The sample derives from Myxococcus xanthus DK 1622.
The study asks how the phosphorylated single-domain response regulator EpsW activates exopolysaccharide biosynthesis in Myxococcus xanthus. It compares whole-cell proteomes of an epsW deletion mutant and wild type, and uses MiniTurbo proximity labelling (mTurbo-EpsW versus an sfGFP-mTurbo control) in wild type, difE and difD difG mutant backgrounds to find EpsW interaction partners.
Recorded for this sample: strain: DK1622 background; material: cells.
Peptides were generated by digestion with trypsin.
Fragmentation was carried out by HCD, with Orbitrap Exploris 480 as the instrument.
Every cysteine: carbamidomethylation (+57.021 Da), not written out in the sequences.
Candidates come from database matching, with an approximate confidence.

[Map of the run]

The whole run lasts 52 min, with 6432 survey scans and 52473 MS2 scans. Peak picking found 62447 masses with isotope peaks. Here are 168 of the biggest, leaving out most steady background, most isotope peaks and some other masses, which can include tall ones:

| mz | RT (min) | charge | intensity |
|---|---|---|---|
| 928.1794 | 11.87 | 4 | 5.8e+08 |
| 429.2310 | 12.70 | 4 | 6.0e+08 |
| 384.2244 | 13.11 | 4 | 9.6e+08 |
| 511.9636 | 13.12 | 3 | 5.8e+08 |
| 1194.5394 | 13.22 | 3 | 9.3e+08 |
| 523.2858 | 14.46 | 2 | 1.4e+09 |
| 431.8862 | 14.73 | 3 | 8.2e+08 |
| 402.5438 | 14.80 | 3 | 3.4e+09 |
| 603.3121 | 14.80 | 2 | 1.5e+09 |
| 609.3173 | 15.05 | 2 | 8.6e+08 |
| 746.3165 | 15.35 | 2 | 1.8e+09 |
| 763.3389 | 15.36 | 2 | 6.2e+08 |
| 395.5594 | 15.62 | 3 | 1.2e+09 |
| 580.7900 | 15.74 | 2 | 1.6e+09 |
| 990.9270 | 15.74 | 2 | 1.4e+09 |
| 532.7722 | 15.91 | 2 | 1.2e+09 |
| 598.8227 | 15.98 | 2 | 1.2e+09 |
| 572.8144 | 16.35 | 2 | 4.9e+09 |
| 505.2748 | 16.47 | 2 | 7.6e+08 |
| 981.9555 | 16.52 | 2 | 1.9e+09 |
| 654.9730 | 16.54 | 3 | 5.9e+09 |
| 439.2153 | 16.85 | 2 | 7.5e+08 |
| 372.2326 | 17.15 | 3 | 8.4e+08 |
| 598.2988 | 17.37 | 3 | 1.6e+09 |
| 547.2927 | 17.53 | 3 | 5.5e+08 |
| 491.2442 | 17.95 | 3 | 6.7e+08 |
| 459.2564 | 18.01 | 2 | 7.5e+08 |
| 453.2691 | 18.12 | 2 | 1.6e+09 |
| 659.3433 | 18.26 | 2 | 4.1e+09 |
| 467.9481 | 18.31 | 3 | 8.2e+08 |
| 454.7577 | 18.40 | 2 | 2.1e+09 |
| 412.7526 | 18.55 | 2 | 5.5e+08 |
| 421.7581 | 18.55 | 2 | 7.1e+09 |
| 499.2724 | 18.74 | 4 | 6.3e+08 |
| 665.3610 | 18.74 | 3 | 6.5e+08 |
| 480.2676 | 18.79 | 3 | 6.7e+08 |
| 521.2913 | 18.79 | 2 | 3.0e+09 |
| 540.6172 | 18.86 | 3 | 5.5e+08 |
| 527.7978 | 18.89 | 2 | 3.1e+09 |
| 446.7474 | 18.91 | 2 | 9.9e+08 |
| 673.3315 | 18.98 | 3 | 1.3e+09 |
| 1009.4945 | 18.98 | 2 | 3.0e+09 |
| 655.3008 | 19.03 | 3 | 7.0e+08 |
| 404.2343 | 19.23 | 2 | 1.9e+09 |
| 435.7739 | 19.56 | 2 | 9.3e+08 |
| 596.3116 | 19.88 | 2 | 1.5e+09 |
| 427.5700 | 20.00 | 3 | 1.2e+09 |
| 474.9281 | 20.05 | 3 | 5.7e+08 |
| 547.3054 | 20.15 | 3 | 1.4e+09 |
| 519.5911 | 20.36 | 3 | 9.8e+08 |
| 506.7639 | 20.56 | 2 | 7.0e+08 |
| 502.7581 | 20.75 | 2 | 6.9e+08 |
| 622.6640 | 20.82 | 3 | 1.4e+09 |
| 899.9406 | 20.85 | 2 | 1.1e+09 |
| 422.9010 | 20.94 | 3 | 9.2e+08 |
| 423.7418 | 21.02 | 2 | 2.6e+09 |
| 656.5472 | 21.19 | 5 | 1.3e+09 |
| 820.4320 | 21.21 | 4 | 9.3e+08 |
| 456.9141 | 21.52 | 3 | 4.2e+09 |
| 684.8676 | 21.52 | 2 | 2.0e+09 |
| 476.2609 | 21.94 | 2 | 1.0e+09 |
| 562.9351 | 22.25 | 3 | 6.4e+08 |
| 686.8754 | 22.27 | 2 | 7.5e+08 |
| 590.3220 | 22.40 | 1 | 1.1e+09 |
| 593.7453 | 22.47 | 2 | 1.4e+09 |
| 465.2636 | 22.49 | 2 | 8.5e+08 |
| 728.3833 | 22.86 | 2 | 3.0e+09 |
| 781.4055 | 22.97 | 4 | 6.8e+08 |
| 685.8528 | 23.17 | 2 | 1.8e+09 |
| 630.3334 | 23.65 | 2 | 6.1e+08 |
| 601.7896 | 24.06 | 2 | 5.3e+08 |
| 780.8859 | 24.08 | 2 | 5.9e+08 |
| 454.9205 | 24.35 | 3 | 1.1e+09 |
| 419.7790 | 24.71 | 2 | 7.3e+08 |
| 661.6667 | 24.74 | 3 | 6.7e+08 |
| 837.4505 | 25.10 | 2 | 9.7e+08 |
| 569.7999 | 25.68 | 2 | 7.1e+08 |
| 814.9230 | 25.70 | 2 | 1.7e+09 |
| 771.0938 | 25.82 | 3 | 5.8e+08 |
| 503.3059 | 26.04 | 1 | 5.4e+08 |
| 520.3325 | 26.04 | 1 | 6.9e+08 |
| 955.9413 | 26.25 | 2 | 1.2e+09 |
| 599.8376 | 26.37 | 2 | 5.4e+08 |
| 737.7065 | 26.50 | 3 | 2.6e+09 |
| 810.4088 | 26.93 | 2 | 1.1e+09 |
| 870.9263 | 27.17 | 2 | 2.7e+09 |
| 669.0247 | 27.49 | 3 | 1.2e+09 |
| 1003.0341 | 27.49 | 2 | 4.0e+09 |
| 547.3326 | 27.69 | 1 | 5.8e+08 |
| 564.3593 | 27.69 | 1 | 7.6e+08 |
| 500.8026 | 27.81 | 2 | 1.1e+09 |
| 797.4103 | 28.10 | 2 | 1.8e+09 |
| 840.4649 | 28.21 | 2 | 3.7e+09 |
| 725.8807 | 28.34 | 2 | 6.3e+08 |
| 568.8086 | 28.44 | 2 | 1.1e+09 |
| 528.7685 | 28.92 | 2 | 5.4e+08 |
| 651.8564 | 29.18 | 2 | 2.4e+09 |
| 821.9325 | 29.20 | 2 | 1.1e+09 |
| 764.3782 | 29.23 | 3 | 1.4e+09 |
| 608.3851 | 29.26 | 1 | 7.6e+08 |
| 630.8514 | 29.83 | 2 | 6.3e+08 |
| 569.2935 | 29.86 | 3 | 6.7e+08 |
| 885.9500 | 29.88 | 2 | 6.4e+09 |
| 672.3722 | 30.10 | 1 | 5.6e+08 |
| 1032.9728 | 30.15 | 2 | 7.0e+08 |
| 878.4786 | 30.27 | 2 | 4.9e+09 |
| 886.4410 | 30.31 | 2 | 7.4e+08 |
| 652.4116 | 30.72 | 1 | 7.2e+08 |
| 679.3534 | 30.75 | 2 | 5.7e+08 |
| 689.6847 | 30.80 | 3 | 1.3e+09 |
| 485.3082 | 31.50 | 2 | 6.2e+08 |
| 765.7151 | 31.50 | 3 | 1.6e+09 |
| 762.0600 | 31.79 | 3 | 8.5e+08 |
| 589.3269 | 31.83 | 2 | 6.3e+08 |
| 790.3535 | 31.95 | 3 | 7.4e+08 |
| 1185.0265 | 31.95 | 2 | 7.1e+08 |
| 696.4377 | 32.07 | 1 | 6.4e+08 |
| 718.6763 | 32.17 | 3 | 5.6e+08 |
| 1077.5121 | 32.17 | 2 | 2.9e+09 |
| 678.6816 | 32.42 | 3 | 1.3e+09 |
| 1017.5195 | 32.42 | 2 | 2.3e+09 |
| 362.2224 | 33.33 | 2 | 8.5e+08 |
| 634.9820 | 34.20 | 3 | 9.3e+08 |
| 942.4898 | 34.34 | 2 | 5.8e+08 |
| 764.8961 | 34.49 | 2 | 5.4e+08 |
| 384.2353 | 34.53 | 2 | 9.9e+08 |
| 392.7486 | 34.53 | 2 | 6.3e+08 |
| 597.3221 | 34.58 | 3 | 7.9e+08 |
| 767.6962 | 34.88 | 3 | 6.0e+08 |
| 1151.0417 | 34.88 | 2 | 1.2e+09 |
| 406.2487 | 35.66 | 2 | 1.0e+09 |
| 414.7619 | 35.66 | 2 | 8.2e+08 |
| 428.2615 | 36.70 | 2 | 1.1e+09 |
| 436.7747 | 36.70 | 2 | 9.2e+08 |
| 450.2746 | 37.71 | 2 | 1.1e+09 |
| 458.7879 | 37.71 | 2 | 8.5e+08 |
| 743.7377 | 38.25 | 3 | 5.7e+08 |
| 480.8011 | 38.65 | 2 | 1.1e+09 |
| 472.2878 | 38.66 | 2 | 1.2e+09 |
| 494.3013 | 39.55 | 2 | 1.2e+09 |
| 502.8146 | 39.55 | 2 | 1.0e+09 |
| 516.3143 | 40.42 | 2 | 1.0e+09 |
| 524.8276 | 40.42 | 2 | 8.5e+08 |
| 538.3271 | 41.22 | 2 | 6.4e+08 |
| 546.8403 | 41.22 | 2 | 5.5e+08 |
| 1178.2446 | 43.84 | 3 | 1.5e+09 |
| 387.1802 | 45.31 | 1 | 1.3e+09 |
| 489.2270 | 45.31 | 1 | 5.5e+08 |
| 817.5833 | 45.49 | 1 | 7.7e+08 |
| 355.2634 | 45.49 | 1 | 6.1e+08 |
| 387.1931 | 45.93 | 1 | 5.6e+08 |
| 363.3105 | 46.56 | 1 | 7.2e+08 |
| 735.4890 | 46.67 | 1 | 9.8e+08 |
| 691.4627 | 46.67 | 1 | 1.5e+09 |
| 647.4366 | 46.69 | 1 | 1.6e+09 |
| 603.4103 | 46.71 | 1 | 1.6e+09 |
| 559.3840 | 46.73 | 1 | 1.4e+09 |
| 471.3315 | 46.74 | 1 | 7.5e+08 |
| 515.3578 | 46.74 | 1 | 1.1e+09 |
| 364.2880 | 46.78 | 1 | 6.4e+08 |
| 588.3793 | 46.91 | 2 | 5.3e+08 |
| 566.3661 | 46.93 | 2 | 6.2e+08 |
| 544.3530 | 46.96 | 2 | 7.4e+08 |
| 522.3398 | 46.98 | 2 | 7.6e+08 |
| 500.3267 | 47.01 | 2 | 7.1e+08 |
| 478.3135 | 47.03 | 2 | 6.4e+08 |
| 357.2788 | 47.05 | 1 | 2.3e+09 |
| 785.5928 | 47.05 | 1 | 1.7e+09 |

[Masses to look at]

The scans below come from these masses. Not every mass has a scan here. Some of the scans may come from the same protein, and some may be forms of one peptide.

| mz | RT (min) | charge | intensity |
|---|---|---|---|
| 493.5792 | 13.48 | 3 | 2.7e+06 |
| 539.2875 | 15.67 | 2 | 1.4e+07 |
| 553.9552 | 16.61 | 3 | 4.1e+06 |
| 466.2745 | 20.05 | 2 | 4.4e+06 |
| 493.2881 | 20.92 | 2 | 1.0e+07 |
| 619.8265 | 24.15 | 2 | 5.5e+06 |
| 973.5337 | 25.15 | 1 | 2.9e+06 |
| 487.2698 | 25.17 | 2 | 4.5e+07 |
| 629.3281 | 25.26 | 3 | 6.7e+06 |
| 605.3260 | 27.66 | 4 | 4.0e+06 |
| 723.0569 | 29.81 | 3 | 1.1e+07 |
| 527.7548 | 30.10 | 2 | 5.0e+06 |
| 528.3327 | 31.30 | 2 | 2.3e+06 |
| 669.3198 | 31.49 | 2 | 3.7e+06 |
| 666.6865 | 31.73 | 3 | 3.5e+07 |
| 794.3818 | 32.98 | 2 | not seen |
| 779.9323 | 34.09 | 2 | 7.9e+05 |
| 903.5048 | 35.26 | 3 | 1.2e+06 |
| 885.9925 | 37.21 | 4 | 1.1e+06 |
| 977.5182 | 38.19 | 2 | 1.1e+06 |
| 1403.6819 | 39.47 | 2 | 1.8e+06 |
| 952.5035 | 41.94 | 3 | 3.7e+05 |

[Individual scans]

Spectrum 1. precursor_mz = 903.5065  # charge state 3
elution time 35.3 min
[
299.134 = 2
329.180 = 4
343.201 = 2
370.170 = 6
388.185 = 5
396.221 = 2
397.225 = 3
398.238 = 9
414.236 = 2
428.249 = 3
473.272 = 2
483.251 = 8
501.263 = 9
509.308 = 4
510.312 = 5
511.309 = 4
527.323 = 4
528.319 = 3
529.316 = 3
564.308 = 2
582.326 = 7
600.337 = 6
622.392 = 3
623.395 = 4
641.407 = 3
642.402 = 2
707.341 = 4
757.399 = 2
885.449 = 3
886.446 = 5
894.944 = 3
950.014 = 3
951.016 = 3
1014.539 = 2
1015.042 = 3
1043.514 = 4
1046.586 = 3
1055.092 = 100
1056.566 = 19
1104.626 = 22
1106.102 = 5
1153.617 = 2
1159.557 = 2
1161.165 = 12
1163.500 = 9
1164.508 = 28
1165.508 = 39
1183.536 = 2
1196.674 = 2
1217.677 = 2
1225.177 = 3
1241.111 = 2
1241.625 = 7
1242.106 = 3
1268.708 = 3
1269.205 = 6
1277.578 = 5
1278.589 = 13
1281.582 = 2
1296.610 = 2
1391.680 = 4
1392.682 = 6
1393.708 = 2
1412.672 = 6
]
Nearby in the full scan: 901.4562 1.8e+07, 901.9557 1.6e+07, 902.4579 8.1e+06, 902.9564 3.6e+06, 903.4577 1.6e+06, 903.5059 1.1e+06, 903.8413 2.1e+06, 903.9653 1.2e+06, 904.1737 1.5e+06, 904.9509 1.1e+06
Assigned peaks: y19²⁺ (1055.092) | y20²⁺ (1104.626) | y21²⁺ (1161.165) | b6 (501.263) | b6-H2O (483.251) | b7-H2O (582.326) | b7 (600.337) | b5-H2O (370.170) | y24²⁺ M+1 (1269.205) | b5 (388.185) | internal VTQ (329.180) | y23²⁺ (1225.177) | y19-NH3²⁺ (1046.586) | y17²⁺ (950.014) | y24²⁺ (1268.708) | b13 (1196.674) | internal QAIT (414.236) | b4-H2O (299.134) | a6 (473.272)
First choice: TASGALVPLSSLVTQEERPALQAITR, very likely, 90%

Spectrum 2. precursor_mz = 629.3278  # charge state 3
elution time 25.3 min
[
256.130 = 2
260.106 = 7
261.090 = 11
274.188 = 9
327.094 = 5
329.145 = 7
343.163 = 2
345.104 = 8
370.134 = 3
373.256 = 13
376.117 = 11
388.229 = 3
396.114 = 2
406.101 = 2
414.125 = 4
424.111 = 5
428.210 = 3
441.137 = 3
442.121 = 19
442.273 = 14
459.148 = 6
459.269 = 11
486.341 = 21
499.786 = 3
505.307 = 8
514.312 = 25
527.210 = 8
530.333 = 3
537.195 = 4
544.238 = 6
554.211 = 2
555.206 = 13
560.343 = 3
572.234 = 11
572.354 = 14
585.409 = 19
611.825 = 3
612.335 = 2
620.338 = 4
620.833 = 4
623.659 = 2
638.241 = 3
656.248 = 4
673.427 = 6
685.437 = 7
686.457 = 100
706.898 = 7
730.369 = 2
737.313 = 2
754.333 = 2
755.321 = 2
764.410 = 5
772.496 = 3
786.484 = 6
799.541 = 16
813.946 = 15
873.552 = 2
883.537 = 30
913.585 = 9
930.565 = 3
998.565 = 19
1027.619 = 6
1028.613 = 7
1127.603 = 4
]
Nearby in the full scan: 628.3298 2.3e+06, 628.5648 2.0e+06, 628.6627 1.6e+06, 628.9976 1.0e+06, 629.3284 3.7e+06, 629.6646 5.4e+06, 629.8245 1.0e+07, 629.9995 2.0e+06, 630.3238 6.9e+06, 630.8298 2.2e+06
Assigned peaks: y15²⁺ (813.946) | y13²⁺ (706.898) | b2 (260.106) | y14²⁺ (764.410) | y6 (530.333) | p-NH3³⁺ (623.659)
First choice: CVVDIRDEQQIAAAVAK, likely, 65% / none of these, long shot, 35%

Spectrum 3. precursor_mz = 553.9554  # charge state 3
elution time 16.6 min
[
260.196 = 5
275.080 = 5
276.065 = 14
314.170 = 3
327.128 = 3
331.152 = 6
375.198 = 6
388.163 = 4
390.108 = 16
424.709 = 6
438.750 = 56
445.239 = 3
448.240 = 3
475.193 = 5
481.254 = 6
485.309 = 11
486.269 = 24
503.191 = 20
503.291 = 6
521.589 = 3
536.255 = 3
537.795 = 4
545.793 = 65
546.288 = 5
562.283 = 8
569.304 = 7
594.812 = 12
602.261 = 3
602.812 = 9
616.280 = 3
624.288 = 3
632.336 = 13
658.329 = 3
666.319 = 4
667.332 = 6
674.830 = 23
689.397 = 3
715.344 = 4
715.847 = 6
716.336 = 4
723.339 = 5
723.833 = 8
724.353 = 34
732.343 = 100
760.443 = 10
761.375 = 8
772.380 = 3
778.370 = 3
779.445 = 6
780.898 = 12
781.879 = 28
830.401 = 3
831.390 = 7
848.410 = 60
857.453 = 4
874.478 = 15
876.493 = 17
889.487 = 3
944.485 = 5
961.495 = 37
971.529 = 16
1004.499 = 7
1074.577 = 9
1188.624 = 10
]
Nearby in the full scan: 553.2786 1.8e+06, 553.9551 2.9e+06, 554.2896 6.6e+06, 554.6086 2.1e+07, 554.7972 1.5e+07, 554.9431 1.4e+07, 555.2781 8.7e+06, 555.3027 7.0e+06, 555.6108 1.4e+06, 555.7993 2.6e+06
Assigned peaks: y13²⁺ (724.353) | y6 (632.336) | y14²⁺ (780.898) | y11²⁺ (602.812) | y9 (1004.499) | y13-NH3²⁺ (715.847) | y12²⁺ (667.332) | y13-H2O²⁺ (715.344) | y14-NH3²⁺ (772.380) | y12-H2O²⁺ (658.329) | y8²⁺ (445.239)
First choice: VLNETVDEKDASALR, very likely, 90%
Another precursor seems to contribute: VVDCNLISEEKAER (3+, m/z 554.61): b3 (314.170) | y3 (375.198) | y4 (503.291) | y6 (761.375) | y7 (848.410) | y8 (961.495) | y9 (1074.577) | y10 (1188.624)

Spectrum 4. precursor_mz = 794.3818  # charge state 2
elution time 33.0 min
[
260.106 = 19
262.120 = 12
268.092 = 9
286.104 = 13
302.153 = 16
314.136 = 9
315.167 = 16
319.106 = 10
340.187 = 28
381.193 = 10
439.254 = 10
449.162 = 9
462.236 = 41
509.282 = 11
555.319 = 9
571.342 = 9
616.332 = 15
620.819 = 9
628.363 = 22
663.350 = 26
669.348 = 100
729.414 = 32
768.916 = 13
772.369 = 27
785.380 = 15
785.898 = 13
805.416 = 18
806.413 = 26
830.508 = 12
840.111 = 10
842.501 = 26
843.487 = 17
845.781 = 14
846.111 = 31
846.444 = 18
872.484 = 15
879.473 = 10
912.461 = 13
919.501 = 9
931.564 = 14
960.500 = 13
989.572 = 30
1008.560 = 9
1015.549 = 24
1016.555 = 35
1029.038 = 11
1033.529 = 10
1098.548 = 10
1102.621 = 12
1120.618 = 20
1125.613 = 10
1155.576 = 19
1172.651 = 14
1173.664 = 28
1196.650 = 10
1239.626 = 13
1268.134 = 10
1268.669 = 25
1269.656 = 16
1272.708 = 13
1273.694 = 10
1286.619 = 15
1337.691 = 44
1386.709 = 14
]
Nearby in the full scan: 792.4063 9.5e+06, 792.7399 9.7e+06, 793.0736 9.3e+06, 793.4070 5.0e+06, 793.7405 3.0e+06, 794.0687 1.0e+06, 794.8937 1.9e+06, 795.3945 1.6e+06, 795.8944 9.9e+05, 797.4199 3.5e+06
Assigned peaks: y11 (1155.576) | b3 (302.153) | y12 (1286.619) | p-H2O²⁺ (785.380) | y8 (912.461) | y10 (1098.548)
First choice: AMVMGSVMASFTVEK, very likely, 90%
Another precursor seems to contribute: DTSYMFITGPDVIK (2+, m/z 793.89): y7 (729.414) | y8 (842.501) | y9 (989.572) | y10 (1120.618)

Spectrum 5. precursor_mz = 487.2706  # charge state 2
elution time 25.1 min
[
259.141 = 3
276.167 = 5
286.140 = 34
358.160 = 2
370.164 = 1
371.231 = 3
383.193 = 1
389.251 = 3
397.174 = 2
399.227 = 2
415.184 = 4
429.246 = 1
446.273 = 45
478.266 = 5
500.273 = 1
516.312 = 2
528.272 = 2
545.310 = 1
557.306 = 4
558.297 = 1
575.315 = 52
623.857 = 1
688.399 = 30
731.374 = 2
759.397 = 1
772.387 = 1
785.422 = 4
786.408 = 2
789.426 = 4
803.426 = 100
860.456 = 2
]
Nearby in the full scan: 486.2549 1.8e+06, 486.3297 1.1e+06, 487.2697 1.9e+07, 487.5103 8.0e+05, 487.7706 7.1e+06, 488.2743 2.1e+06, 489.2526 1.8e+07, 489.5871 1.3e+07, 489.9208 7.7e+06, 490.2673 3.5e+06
Assigned peaks: y7 (803.426) | y5 (575.315) | y4 (446.273) | b3 (286.140) | y6 (688.399) | y2 (276.167) | p-H2O²⁺ (478.266) | y7-H2O (785.422) | internal DLEG (415.184) | y5-H2O (557.306) | y3 (389.251) | a4 (371.231) | y2-NH3 (259.141) | b4 (399.227) | internal DLE (358.160) | b5 (528.272) | a5 (500.273) | y4-NH3 (429.246)
First choice: GIDLEGLTR, near certain, 99%

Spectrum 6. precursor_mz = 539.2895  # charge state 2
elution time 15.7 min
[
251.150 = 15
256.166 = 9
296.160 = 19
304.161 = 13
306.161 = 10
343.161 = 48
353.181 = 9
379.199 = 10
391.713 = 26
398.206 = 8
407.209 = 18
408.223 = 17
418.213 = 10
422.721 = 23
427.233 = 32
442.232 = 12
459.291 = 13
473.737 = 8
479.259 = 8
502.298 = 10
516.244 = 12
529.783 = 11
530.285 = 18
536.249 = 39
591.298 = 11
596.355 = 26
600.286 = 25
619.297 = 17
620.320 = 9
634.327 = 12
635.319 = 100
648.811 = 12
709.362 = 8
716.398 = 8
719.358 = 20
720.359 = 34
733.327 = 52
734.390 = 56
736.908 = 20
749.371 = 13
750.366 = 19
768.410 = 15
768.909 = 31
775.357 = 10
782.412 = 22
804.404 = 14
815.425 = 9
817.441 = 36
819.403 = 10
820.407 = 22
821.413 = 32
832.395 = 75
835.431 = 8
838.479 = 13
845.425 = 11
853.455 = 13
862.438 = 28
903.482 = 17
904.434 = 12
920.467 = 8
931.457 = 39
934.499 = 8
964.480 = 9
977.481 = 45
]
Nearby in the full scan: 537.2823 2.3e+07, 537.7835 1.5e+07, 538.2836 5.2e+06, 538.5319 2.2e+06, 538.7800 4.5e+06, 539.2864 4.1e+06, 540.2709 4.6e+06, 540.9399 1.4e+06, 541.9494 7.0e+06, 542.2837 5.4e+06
Assigned peaks: b8 (832.395) | b7 (733.327) | b9 (931.457) | y8²⁺ (427.233) | y5 (596.355) | y7²⁺ (391.713) | y7 (782.412) | b3 (296.160) | p-H2O²⁺ (530.285) | a8 (804.404) | y8 (853.455) | y4 (459.291) | b4 (353.181) | y8-H2O (835.431)
First choice: [Gln->pyro-Glu]-QLAGEHNVVK, near certain, 99%
Another precursor seems to contribute: IM[Oxidation]TDVAGNIK (2+, m/z 539.28): y5 (502.298) | y7 (716.398) | y8 (817.441) | y9 (964.480)

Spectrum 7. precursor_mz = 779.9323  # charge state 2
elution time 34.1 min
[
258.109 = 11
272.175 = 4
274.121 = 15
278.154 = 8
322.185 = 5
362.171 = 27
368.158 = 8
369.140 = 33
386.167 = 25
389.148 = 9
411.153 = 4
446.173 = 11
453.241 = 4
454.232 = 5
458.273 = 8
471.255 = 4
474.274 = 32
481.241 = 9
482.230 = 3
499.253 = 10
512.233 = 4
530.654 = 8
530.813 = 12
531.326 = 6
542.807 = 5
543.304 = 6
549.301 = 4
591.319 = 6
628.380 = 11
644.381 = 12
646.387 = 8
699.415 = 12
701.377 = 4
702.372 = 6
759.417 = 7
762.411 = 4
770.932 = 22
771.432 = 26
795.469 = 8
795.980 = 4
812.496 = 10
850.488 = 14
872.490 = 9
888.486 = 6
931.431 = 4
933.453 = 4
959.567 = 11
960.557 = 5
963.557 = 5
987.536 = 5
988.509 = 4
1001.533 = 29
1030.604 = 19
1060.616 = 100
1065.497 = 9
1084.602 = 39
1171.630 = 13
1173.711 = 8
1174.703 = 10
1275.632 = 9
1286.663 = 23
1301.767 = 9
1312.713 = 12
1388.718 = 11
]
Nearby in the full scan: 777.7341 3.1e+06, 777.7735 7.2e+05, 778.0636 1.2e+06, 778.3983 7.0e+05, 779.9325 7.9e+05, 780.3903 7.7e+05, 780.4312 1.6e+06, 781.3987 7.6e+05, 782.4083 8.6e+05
Assigned peaks: y10 (1060.616) | b3-NH3 (369.140) | p-NH3²⁺ (771.432) | b3 (386.167) | p-H2O²⁺ (770.932) | y8 (850.488) | y10²⁺ (530.813) | y6-H2O (628.380) | b2 (258.109) | b4 (499.253) | b4-H2O (481.241) | y12 (1301.767) | y6 (646.387) | b3-H2O (368.158) | y11 (1173.711) | y9 (963.557) | a4 (471.255) | b4-NH3 (482.230)
First choice: QEQLPLGFTLSVAR, very likely, 90%
Another precursor seems to contribute: CLDGIELDGLPVMK (2+, m/z 780.39): b2 (274.121) | y2 (278.154) | b3 (389.148) | b4 (446.173) | y4 (474.274) | y6 (644.381) | y8 (872.490) | y9 (1001.533) | y12 (1286.663)

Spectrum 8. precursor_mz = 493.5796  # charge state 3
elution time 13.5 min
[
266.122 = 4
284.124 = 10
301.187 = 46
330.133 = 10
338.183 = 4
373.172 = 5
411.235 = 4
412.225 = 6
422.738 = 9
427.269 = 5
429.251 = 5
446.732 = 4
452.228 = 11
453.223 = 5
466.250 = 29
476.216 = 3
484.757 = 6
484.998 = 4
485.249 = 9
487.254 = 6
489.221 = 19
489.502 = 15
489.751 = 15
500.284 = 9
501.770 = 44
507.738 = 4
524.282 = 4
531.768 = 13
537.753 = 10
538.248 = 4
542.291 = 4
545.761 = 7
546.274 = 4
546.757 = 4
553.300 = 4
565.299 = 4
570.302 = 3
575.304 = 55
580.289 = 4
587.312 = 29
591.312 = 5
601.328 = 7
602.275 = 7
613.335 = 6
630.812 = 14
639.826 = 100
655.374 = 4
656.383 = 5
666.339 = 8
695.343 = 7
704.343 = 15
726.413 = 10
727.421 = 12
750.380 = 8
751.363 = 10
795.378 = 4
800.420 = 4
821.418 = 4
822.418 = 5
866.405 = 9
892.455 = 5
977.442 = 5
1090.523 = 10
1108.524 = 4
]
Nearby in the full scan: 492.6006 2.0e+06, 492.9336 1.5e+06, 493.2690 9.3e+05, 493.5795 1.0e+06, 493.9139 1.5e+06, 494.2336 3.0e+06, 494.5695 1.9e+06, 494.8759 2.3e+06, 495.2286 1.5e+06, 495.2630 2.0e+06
Assigned peaks: y11²⁺ (639.826) | y10²⁺ (575.304) | y9²⁺ (501.770) | y8²⁺ (466.250) | y12²⁺ (704.343) | y11-H2O²⁺ (630.812) | b3 (330.133) | y7²⁺ (422.738) | y12-H2O²⁺ (695.343) | b11²⁺ (602.275) | y5 (601.328) | y4-NH3 (487.254)
First choice: AEEFASSRPEVTR, near certain, 99%
Another precursor seems to contribute: LKGQIDAYSAQPGK (3+, m/z 492.60): y3 (301.187) | b4 (427.269) | y5 (500.284) | y6 (587.312) | b6 (655.374) | b7 (726.413) | y7 (750.380) | y8 (821.418)

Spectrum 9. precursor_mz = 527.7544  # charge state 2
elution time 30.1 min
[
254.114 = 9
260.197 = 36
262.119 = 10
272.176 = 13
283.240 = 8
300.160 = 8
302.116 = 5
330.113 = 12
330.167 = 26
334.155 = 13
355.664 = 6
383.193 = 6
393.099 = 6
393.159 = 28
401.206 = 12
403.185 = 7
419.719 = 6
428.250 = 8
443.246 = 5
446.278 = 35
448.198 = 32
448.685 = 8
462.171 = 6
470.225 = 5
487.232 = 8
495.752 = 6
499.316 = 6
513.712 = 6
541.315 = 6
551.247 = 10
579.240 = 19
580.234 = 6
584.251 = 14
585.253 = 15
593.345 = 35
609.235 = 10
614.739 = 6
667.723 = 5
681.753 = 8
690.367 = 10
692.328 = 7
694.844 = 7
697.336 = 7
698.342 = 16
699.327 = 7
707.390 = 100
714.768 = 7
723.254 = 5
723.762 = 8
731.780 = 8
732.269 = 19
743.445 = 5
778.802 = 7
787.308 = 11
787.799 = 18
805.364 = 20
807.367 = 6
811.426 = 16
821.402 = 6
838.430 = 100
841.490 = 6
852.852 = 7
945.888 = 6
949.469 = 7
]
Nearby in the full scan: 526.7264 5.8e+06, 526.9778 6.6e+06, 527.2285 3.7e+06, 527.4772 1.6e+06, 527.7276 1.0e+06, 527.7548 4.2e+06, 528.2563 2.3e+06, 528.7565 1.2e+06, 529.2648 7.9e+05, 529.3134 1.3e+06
Assigned peaks: y5 (707.390) | y6 (838.430) | y2 (260.197) | y4 (593.345) | y3 (446.278) | internal NFW (448.198) | internal MNF (393.159) | internal MNFW (579.240) | internal FW (334.155) | b3-H2O (330.113) | y5-NH3 (690.367) | b5 (609.235) | internal NF (262.119) | b4 (462.171) | y6-NH3 (821.402) | y6²⁺ (419.719)
First choice: DTMNFWIK, near certain, 99%

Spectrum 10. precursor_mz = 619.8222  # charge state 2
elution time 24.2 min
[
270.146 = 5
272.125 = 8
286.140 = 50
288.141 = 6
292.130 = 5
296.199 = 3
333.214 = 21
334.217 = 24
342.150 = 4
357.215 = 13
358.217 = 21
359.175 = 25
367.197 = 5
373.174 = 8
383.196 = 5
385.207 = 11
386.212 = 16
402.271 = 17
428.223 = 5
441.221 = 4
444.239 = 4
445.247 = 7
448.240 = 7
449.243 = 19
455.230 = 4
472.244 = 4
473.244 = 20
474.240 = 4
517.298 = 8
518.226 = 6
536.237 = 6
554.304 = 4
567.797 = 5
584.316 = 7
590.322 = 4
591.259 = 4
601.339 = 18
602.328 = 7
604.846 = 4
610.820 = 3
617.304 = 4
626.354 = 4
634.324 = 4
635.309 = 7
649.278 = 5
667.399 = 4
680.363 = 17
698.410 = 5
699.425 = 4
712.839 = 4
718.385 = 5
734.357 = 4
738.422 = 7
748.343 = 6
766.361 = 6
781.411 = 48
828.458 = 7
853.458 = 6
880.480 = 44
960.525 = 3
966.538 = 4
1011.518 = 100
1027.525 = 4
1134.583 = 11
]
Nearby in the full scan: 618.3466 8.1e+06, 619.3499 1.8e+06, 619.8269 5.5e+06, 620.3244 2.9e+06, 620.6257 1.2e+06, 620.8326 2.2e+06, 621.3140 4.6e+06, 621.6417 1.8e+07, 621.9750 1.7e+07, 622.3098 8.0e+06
Assigned peaks: y9 (1011.518) | y7 (781.411) | y8 (880.480) | b3 (359.175) | y4 (402.271) | y6 (680.363) | internal DGV (272.125) | y5 (517.298) | internal IMVT (445.247) | b4-NH3 (441.221) | b3-NH3 (342.150) | p-H2O²⁺ (610.820)
First choice: NIMVTYDGVVK, very likely, 90%

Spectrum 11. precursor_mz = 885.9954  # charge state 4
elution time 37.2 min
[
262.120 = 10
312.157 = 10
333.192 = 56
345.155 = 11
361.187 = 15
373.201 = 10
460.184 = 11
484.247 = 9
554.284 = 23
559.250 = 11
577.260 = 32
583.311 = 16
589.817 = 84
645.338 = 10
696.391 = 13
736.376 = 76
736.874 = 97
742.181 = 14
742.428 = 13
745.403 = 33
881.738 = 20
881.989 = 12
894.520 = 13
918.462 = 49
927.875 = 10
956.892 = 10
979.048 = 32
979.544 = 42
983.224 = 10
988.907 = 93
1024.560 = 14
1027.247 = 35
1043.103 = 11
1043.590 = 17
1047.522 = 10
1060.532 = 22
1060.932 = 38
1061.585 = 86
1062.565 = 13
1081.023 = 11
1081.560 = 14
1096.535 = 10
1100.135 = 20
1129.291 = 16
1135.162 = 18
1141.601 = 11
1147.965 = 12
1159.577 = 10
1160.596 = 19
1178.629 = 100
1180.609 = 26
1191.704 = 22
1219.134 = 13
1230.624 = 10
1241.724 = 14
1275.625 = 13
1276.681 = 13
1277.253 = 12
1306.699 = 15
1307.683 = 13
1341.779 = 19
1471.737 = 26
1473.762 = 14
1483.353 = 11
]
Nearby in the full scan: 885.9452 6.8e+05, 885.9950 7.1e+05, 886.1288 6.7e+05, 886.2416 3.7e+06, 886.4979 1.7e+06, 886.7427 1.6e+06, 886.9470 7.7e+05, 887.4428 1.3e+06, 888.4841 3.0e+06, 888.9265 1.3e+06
Assigned peaks: y11 (1178.629) | y28³⁺ (988.907) | y11²⁺ (589.817) | a4 (333.192) | y18²⁺ M+1 (979.544) | y30³⁺ (1060.932) | y29³⁺ (1027.247) | y18²⁺ (979.048) | b6 (577.260) | y22²⁺ (1191.704) | p-NH3⁴⁺ (881.738) | y21²⁺ (1135.162) | internal PSVEAV (583.311) | y12 (1306.699) | b4 (361.187) | y10 (1081.560) | y9 (1024.560) | y25³⁺ (894.520) | y33³⁺ (1147.965) | p-NH3⁴⁺ M+1 (881.989) | b6-H2O (559.250) | y19²⁺ (1043.103) | y12-NH3²⁺ (645.338) | b12 (1159.577) | internal GGF (262.120)
First choice: VGGFTDPSVEAVIALKPDLLLVQPGPGNQRPVEK, very likely, 90%

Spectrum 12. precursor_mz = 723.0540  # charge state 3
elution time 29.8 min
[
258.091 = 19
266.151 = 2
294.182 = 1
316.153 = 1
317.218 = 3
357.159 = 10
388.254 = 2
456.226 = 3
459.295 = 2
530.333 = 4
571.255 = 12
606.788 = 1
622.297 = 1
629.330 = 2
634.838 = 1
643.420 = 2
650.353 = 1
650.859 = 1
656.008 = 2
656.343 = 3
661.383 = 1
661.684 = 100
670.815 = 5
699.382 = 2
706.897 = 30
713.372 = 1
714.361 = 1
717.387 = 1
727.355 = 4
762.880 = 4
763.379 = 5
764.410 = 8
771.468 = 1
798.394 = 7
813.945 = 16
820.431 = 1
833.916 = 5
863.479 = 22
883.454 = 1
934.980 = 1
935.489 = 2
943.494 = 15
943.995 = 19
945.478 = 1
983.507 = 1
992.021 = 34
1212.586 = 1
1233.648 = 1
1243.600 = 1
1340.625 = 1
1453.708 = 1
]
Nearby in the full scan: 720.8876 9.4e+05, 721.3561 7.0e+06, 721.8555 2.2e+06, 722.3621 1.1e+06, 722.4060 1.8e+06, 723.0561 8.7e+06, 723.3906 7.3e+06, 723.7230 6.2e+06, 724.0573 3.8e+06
Assigned peaks: y18³⁺ (661.684) | y18²⁺ (992.021) | y13²⁺ (706.897) | y16²⁺ (863.479) | internal PC (258.091) | y17²⁺ M+1 (943.995) | y15²⁺ (813.945) | y17²⁺ (943.494) | internal PCVVD (571.255) | internal PCV (357.159) | y14²⁺ (764.410) | b13²⁺ M+1 (763.379) | y6 (530.333) | b13²⁺ (762.880) | internal PCVV (456.226) | y3 (317.218) | y4 (388.254) | y5 (459.295) | y7 (643.420) | y19³⁺ (699.382) | y17-NH3²⁺ M+1 (935.489) | y17³⁺ (629.330) | p-NH3³⁺ (717.387) | y12²⁺ M+1 (650.859) | y12²⁺ (650.353) | y8 (771.468) | y17-NH3²⁺ (934.980) | y18-NH3²⁺ (983.507)
First choice: ALPCVVDIRDEQQIAAAVAK, near certain, 99%

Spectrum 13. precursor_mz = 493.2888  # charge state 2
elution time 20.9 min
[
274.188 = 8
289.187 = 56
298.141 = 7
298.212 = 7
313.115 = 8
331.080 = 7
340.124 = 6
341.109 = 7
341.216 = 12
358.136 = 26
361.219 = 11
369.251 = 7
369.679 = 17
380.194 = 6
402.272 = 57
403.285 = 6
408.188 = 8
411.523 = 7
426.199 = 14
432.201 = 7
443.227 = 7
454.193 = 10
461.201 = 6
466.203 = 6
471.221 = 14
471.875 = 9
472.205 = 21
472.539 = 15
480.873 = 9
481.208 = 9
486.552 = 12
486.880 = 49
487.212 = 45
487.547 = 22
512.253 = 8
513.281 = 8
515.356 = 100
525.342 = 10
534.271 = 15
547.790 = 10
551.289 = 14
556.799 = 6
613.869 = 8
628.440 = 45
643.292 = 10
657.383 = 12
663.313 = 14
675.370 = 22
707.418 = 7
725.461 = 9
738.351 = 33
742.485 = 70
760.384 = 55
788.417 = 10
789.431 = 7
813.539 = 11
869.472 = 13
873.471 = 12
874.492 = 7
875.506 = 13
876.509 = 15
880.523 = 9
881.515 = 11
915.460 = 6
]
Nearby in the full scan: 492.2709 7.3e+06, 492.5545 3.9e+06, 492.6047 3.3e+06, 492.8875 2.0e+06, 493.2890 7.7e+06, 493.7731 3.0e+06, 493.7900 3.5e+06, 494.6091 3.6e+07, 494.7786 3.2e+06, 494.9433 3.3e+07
Assigned peaks: y5 (515.356) | y7 (742.485) | y4 (402.272) | y3 (289.187) | y6 (628.440) | b4 (358.136) | b5 (471.221) | internal NII (341.216) | b5-NH3 (454.193) | y7-NH3 (725.461) | internal IIAA (369.251) | internal IIA (298.212) | a5 (443.227) | b4-NH3 (341.109) | b4-H2O (340.124)
First choice: DGANIIIAAK, near certain, 99%

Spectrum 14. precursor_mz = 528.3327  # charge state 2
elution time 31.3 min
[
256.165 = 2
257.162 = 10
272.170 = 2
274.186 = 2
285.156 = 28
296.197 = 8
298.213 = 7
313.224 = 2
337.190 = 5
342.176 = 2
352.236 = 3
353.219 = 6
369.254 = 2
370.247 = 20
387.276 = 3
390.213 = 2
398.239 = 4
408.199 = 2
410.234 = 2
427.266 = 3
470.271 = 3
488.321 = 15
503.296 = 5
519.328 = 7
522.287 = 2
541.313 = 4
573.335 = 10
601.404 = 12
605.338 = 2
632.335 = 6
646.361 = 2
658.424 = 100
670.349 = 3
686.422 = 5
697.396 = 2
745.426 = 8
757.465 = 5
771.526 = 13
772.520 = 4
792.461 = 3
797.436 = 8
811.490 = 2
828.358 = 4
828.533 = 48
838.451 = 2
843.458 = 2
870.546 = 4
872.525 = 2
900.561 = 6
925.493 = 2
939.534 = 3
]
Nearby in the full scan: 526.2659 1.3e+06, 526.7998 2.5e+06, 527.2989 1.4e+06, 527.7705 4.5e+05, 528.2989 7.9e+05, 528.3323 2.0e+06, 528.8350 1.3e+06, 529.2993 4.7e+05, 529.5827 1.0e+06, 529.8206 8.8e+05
Assigned peaks: y6 (658.424) | y8 (828.533) | b4 (285.156) | y3-NH3 (370.247) | y4 (488.321) | y5 (601.404) | y2-NH3 (257.162) | p-H2O²⁺ (519.328) | b5 (398.239) | y3 (387.276) | y2 (274.186)
First choice: GGLGIGLTLVR, near certain, 99%

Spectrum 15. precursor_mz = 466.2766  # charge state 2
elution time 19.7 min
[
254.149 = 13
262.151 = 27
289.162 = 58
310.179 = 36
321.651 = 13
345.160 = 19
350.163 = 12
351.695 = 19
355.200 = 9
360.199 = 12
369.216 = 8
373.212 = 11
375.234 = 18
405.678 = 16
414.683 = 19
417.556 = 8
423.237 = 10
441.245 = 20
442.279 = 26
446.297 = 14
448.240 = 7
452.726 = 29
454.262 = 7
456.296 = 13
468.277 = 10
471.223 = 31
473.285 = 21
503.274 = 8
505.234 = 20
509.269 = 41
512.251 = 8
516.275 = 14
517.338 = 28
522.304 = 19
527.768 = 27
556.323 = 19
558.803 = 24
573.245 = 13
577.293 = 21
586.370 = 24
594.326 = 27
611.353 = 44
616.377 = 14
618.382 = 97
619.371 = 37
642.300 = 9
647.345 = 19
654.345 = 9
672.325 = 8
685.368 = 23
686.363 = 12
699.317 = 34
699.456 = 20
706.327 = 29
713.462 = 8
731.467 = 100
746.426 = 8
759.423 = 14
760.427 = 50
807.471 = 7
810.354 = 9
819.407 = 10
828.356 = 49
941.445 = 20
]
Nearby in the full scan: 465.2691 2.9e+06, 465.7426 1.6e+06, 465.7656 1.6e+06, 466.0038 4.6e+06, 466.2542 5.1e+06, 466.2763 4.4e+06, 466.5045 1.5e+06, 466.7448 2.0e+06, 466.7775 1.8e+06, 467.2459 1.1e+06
Assigned peaks: no assignments
First choice: no confident match
A peptide near this m/z would explain some peaks: KNPTLGPVLIEGHTDNR (4+, m/z 466.00): y2 (289.162) | b4 (441.245) | y4 (505.234) | b6 (611.353) | y5 (642.300) | y6 (699.317) | b8 (807.471) | y7 (828.356) | y8 (941.445)

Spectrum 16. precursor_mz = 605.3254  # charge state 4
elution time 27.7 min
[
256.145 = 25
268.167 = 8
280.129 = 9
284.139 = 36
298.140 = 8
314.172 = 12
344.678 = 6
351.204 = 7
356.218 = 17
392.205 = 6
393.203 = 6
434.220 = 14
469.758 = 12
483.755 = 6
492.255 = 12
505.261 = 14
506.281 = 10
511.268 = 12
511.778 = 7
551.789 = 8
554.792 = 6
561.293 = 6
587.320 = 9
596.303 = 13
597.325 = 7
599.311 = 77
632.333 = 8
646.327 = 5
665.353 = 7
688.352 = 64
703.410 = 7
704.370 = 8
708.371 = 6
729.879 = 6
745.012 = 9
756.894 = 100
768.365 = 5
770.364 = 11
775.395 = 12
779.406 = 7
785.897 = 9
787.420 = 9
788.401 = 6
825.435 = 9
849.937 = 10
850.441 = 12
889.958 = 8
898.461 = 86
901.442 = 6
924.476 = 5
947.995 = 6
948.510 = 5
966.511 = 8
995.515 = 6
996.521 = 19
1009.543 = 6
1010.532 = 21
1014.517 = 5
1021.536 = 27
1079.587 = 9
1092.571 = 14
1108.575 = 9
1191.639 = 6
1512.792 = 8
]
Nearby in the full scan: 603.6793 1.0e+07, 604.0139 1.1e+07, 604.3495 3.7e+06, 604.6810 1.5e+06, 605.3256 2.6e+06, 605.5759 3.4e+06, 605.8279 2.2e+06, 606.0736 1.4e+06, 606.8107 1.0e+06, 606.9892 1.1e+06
Assigned peaks: y14²⁺ (756.894) | y16²⁺ (898.461) | y16³⁺ (599.311) | y6 (688.352) | internal PW (284.139) | y9 (1021.536) | internal PW-CO (256.145) | y18²⁺ (996.521) | b3 (356.218) | y10 (1092.571) | y15²⁺ M+1 (850.441) | internal PSHVA (492.255) | y9²⁺ (511.268) | internal LEA (314.172) | y15²⁺ (849.937) | y11-H2O²⁺ (587.320) | internal EAP-H2O (280.129) | y7 (787.420) | y17³⁺ (632.333) | internal EAP (298.140) | internal APV (268.167) | y14 (1512.792) | y11 (1191.639) | y6²⁺ (344.678) | y13²⁺ (708.371) | y17²⁺ (947.995) | y8 (924.476)
First choice: ILEAPVPWPSHVAPHVPEEVSK, near certain, 99%

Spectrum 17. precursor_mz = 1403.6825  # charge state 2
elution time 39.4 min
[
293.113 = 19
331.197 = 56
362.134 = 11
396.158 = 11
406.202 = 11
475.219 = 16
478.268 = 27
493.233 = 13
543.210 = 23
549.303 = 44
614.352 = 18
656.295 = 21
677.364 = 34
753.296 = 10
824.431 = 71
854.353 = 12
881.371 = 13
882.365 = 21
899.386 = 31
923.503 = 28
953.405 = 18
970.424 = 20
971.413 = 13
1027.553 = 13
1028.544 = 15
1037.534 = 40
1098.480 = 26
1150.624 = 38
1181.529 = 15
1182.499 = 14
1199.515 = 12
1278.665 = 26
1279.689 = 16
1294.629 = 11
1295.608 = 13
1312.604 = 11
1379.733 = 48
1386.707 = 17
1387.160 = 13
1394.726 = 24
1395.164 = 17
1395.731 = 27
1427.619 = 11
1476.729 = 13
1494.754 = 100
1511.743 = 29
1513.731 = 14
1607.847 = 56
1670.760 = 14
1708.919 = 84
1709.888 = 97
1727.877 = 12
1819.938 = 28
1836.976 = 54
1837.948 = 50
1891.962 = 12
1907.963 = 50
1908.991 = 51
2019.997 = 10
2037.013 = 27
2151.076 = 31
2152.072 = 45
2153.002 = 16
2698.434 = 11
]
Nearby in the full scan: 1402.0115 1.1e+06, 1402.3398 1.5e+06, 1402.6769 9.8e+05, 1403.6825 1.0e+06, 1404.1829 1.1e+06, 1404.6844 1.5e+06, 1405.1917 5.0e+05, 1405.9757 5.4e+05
Assigned peaks: y13 (1494.754) | y15 (1708.919) | y7 (824.431) | y14 (1607.847) | y3 (331.197) | y16 (1836.976) | y17 (1907.963) | y12 (1379.733) | y19 M+1 (2152.072) | y5 (549.303) | y9 (1037.534) | y10 (1150.624) | y6 (677.364) | y19 (2151.076) | b7 (899.386) | y8 (923.503) | y16-NH3 (1819.938) | y4 (478.268) | y18 (2037.013) | y11 (1278.665) | b9 (1098.480) | b4 (543.210) | b5 (656.295) | b7-NH3 (882.365) | b8 (970.424) | internal YE (293.113) | b8-NH3 (953.405) | p-NH3²⁺ (1395.164) | b10-H2O (1181.529) | b10-NH3 (1182.499) | b7-H2O (881.371) | y13-H2O (1476.729) | internal SYEL (493.233) | b10 (1199.515) | b12 (1427.619) | b11 (1312.604) | b3-H2O (396.158) | b6-NH3 (753.296) | y18-NH3 (2019.997)
First choice: YSYELNEAQTLDTQLNVFQAFSPK, near certain, 99%

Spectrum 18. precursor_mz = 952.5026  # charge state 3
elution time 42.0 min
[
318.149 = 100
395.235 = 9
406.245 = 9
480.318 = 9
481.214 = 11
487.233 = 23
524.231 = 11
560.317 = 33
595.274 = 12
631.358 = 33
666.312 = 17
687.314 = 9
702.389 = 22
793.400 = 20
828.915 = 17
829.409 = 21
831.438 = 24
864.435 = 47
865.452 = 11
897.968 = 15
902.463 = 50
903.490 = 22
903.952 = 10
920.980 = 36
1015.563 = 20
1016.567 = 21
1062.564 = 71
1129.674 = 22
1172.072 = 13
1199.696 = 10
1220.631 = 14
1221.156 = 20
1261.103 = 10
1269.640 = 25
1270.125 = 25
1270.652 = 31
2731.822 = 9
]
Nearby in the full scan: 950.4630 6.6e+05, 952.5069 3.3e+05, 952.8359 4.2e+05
Assigned peaks: b11 (1062.564) | y9 (902.463) | b18²⁺ (864.435) | b19²⁺ (920.980) | y5 (560.317) | y6 (631.358) | y8 (831.438) | y7 (702.389) | b17²⁺ M+1 (829.409) | y10 M+1 (1016.567) | b16²⁺ (793.400) | y10 (1015.563) | b17²⁺ (828.915) | internal PPEEAA (595.274) | y12 (1199.696)
First choice: DGLAHGGIVELPPEEAAALLAEAAGTNLR, very likely, 90%

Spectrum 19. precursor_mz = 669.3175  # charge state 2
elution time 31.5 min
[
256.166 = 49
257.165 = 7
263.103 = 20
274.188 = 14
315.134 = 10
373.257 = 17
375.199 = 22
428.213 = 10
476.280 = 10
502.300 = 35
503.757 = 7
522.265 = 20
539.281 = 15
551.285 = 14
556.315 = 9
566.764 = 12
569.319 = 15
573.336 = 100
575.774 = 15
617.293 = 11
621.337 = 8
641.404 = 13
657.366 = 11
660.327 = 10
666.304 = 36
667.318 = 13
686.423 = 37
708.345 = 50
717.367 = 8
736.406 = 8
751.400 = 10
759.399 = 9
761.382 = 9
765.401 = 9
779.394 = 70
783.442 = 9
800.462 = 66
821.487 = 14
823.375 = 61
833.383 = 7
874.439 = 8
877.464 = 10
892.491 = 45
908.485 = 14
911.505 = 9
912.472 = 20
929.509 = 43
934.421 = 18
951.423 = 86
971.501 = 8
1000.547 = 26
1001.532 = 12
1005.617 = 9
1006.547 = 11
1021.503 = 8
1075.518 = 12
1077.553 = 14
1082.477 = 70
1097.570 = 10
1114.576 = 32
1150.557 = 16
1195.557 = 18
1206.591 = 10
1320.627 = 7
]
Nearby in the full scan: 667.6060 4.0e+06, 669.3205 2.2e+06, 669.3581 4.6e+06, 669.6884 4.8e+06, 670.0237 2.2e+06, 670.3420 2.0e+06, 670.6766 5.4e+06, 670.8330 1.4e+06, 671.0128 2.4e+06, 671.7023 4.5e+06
Assigned peaks: y7 (951.423) | y8 (1082.477) | y6 (823.375) | y5 (708.345) | b3 (256.166) | y3 (375.199) | y4 (522.265) | y9 (1195.557)
First choice: AALMQDWFAER, near certain, 99%
Another precursor seems to contribute: KTSYADILNAENLAEVVR (3+, m/z 669.36): y2 (274.188) | y3 (373.257) | y4 (502.300) | b5 (551.285) | y5 (573.336) | y6 (686.423) | b7 (779.394) | y7 (800.462) | y8 (929.509) | y9 (1000.547) | b10 (1077.553)

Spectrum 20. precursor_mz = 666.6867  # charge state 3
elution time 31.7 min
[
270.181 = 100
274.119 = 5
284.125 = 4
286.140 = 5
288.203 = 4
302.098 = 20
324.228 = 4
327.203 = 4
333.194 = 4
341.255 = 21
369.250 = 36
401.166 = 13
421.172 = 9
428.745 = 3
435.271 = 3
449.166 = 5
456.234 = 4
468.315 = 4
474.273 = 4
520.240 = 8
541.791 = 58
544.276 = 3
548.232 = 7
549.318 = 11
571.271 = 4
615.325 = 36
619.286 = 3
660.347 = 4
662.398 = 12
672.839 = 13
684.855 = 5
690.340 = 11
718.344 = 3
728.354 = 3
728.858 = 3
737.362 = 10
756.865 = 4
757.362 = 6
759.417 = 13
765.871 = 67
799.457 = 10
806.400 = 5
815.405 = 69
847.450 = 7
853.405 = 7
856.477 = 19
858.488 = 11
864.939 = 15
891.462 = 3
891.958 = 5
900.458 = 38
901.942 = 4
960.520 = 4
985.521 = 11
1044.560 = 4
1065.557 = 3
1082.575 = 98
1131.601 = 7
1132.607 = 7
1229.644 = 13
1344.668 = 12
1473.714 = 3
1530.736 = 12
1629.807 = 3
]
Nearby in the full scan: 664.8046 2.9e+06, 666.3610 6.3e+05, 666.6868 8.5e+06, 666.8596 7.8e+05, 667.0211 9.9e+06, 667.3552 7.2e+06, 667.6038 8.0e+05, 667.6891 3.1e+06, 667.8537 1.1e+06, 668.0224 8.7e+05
Assigned peaks: b3 (270.181) | y9 (1082.575) | y14²⁺ (815.405) | y13²⁺ (765.871) | y9²⁺ (541.791) | y16²⁺ (900.458) | y10²⁺ (615.325) | b4 (369.250) | a4 (341.255) | internal GED (302.098) | y7 (856.477) | y15²⁺ (864.939) | y10 (1229.644) | internal VGED (401.166) | y11²⁺ (672.839) | y5 (662.398) | y11 (1344.668) | y13 (1530.736) | y8 (985.521) | y4 (549.318) | y12²⁺ (737.362) | y6 (799.457) | y13-NH3²⁺ (757.362) | internal GEDF (449.166) | y14-H2O²⁺ (806.400) | internal VGE (286.140) | y13-H2O²⁺ (756.865) | y2 (288.203) | internal AVVG (327.203) | b5 (468.315) | internal PEG (284.125) | y14 (1629.807) | y9-NH3 (1065.557) | y3 (435.271) | y12-H2O²⁺ M+1 (728.858) | y12 (1473.714) | y12-H2O²⁺ (728.354) | y7²⁺ (428.745)
First choice: VVAVVGEDFPEGHLNFLR, near certain, 99%
Another precursor seems to contribute: SLSWVVQQAWK (2+, m/z 666.36): y2 (333.194) | y5 (660.347) | y6 (759.417) | y7 (858.488) | y8 (1044.560) | y9 (1131.601)

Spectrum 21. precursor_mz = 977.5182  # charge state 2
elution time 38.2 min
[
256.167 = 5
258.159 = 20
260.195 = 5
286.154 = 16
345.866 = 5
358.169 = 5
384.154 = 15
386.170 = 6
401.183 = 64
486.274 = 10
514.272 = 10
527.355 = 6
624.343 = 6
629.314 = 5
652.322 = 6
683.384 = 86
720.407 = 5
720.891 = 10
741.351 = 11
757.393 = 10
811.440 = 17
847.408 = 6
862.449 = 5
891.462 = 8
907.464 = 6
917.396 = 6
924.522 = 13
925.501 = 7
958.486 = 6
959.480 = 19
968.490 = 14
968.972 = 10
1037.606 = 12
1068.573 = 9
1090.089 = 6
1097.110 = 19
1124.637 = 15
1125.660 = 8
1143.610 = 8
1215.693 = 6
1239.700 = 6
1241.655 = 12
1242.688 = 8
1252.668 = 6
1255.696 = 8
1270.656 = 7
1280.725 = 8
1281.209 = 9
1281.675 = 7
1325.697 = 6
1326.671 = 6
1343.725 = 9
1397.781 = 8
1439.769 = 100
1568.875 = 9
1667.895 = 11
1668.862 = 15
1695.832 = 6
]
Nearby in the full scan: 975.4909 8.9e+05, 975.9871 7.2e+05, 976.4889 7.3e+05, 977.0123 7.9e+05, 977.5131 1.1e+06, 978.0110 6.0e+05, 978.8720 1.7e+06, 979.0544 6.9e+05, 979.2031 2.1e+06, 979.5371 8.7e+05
Assigned peaks: y14 (1439.769) | y7 (683.384) | b3 (401.183) | a2 (258.159) | y8 (811.440) | b2 (286.154) | y11 (1124.637) | p-NH3²⁺ (968.490) | y9 (924.522) | y10 (1037.606) | y16 (1667.895) | b4 (514.272) | a4 (486.274) | y12 (1255.696) | b11 (1270.656) | y13-NH3 (1325.697)
First choice: WVDLPSMSLLQPGPSLGR at M+1, near certain, 99%

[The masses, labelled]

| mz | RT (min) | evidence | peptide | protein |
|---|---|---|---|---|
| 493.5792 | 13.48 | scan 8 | AEEFASSRPEVTR | Efflux transporter, AcrB/AcrD/AcrF family, inner membrane component (Q1D5J0) |
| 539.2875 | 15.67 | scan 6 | [Gln->pyro-Glu]-QLAGEHNVVK | Kinase, pfkB family (Q1D617) |
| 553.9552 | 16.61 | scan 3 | VLNETVDEKDASALR | Serine/threonine kinase family protein (Q1DGC2) |
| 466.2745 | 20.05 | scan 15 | unknown | - |
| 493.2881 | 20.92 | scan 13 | DGANIIIAAK | Oxidoreductase, short chain dehydrogenase/reductase family (Q1CW00) |
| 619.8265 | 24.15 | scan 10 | NIMVTYDGVVK | Serine/threonine kinase family protein (Q1DGC2) |
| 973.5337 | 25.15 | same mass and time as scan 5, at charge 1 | GIDLEGLTR | Kinase, pfkB family (Q1D617) |
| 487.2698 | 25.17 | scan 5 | GIDLEGLTR | Kinase, pfkB family (Q1D617) |
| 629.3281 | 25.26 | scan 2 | CVVDIRDEQQIAAAVAK (uncertain) | Oxidoreductase, short chain dehydrogenase/reductase family (Q1CW00), if the peptide is right |
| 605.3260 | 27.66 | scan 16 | ILEAPVPWPSHVAPHVPEEVSK | Serine/threonine kinase family protein (Q1DGC2) |
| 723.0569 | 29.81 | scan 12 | ALPCVVDIRDEQQIAAAVAK | Oxidoreductase, short chain dehydrogenase/reductase family (Q1CW00) |
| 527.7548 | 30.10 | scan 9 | DTMNFWIK | Kinase, pfkB family (Q1D617) |
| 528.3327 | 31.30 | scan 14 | GGLGIGLTLVR | histidine kinase (Q1DFR2) |
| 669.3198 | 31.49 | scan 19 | AALMQDWFAER | Serine/threonine kinase family protein (Q1DGC2) |
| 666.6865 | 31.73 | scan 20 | VVAVVGEDFPEGHLNFLR | Kinase, pfkB family (Q1D617) |
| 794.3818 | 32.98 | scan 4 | AMVMGSVMASFTVEK | Kinase, pfkB family (Q1D617) |
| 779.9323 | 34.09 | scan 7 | QEQLPLGFTLSVAR | Serine/threonine kinase family protein (Q1DGC2) |
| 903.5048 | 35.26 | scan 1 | TASGALVPLSSLVTQEERPALQAITR | Efflux transporter, AcrB/AcrD/AcrF family, inner membrane component (Q1D5J0) |
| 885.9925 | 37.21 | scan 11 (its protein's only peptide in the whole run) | VGGFTDPSVEAVIALKPDLLLVQPGPGNQRPVEK | Iron-binding protein (Q1CY25) (rests on one peptide) |
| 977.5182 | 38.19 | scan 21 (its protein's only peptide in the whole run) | WVDLPSMSLLQPGPSLGR at M+1 | Iron-binding protein (Q1CY25) (rests on one peptide) |
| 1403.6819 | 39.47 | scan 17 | YSYELNEAQTLDTQLNVFQAFSPK | Kinase, pfkB family (Q1D617) |
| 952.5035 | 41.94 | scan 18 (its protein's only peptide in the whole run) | DGLAHGGIVELPPEEAAALLAEAAGTNLR | Uncharacterized protein (Q1D956) (rests on one peptide) |

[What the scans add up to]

- Scans 1 and 8: 2 peptides of Efflux transporter, AcrB/AcrD/AcrF family, inner membrane component (MXAN_3903, Q1D5J0). These scans cover residues 580-592 and 769-794 of its 1041 residues.
- Scans 3, 7, 10, 16 and 19: 5 peptides of Serine/threonine kinase family protein (MXAN_0018, Q1DGC2). These scans cover residues 124-137, 168-178, 251-272, 311-321 and 430-444 of its 570 residues.
- Scans 4, 5, 6, 9, 17 and 20: 6 peptides of Kinase, pfkB family (MXAN_3720, Q1D617). These scans cover residues 44-61, 64-72, 84-107, 144-151, 176-185 and 259-273 of its 308 residues.
- Scans 11 and 21: 2 peptides of Iron-binding protein (MXAN_6576, Q1CY25). These scans cover residues 90-123 and 263-280 of its 299 residues.
- Scans 12 and 13: 2 peptides of Oxidoreductase, short chain dehydrogenase/reductase family (MXAN_7310, Q1CW00). These scans cover residues 29-38 and 64-83 of its 273 residues. Scan 2 may belong here too.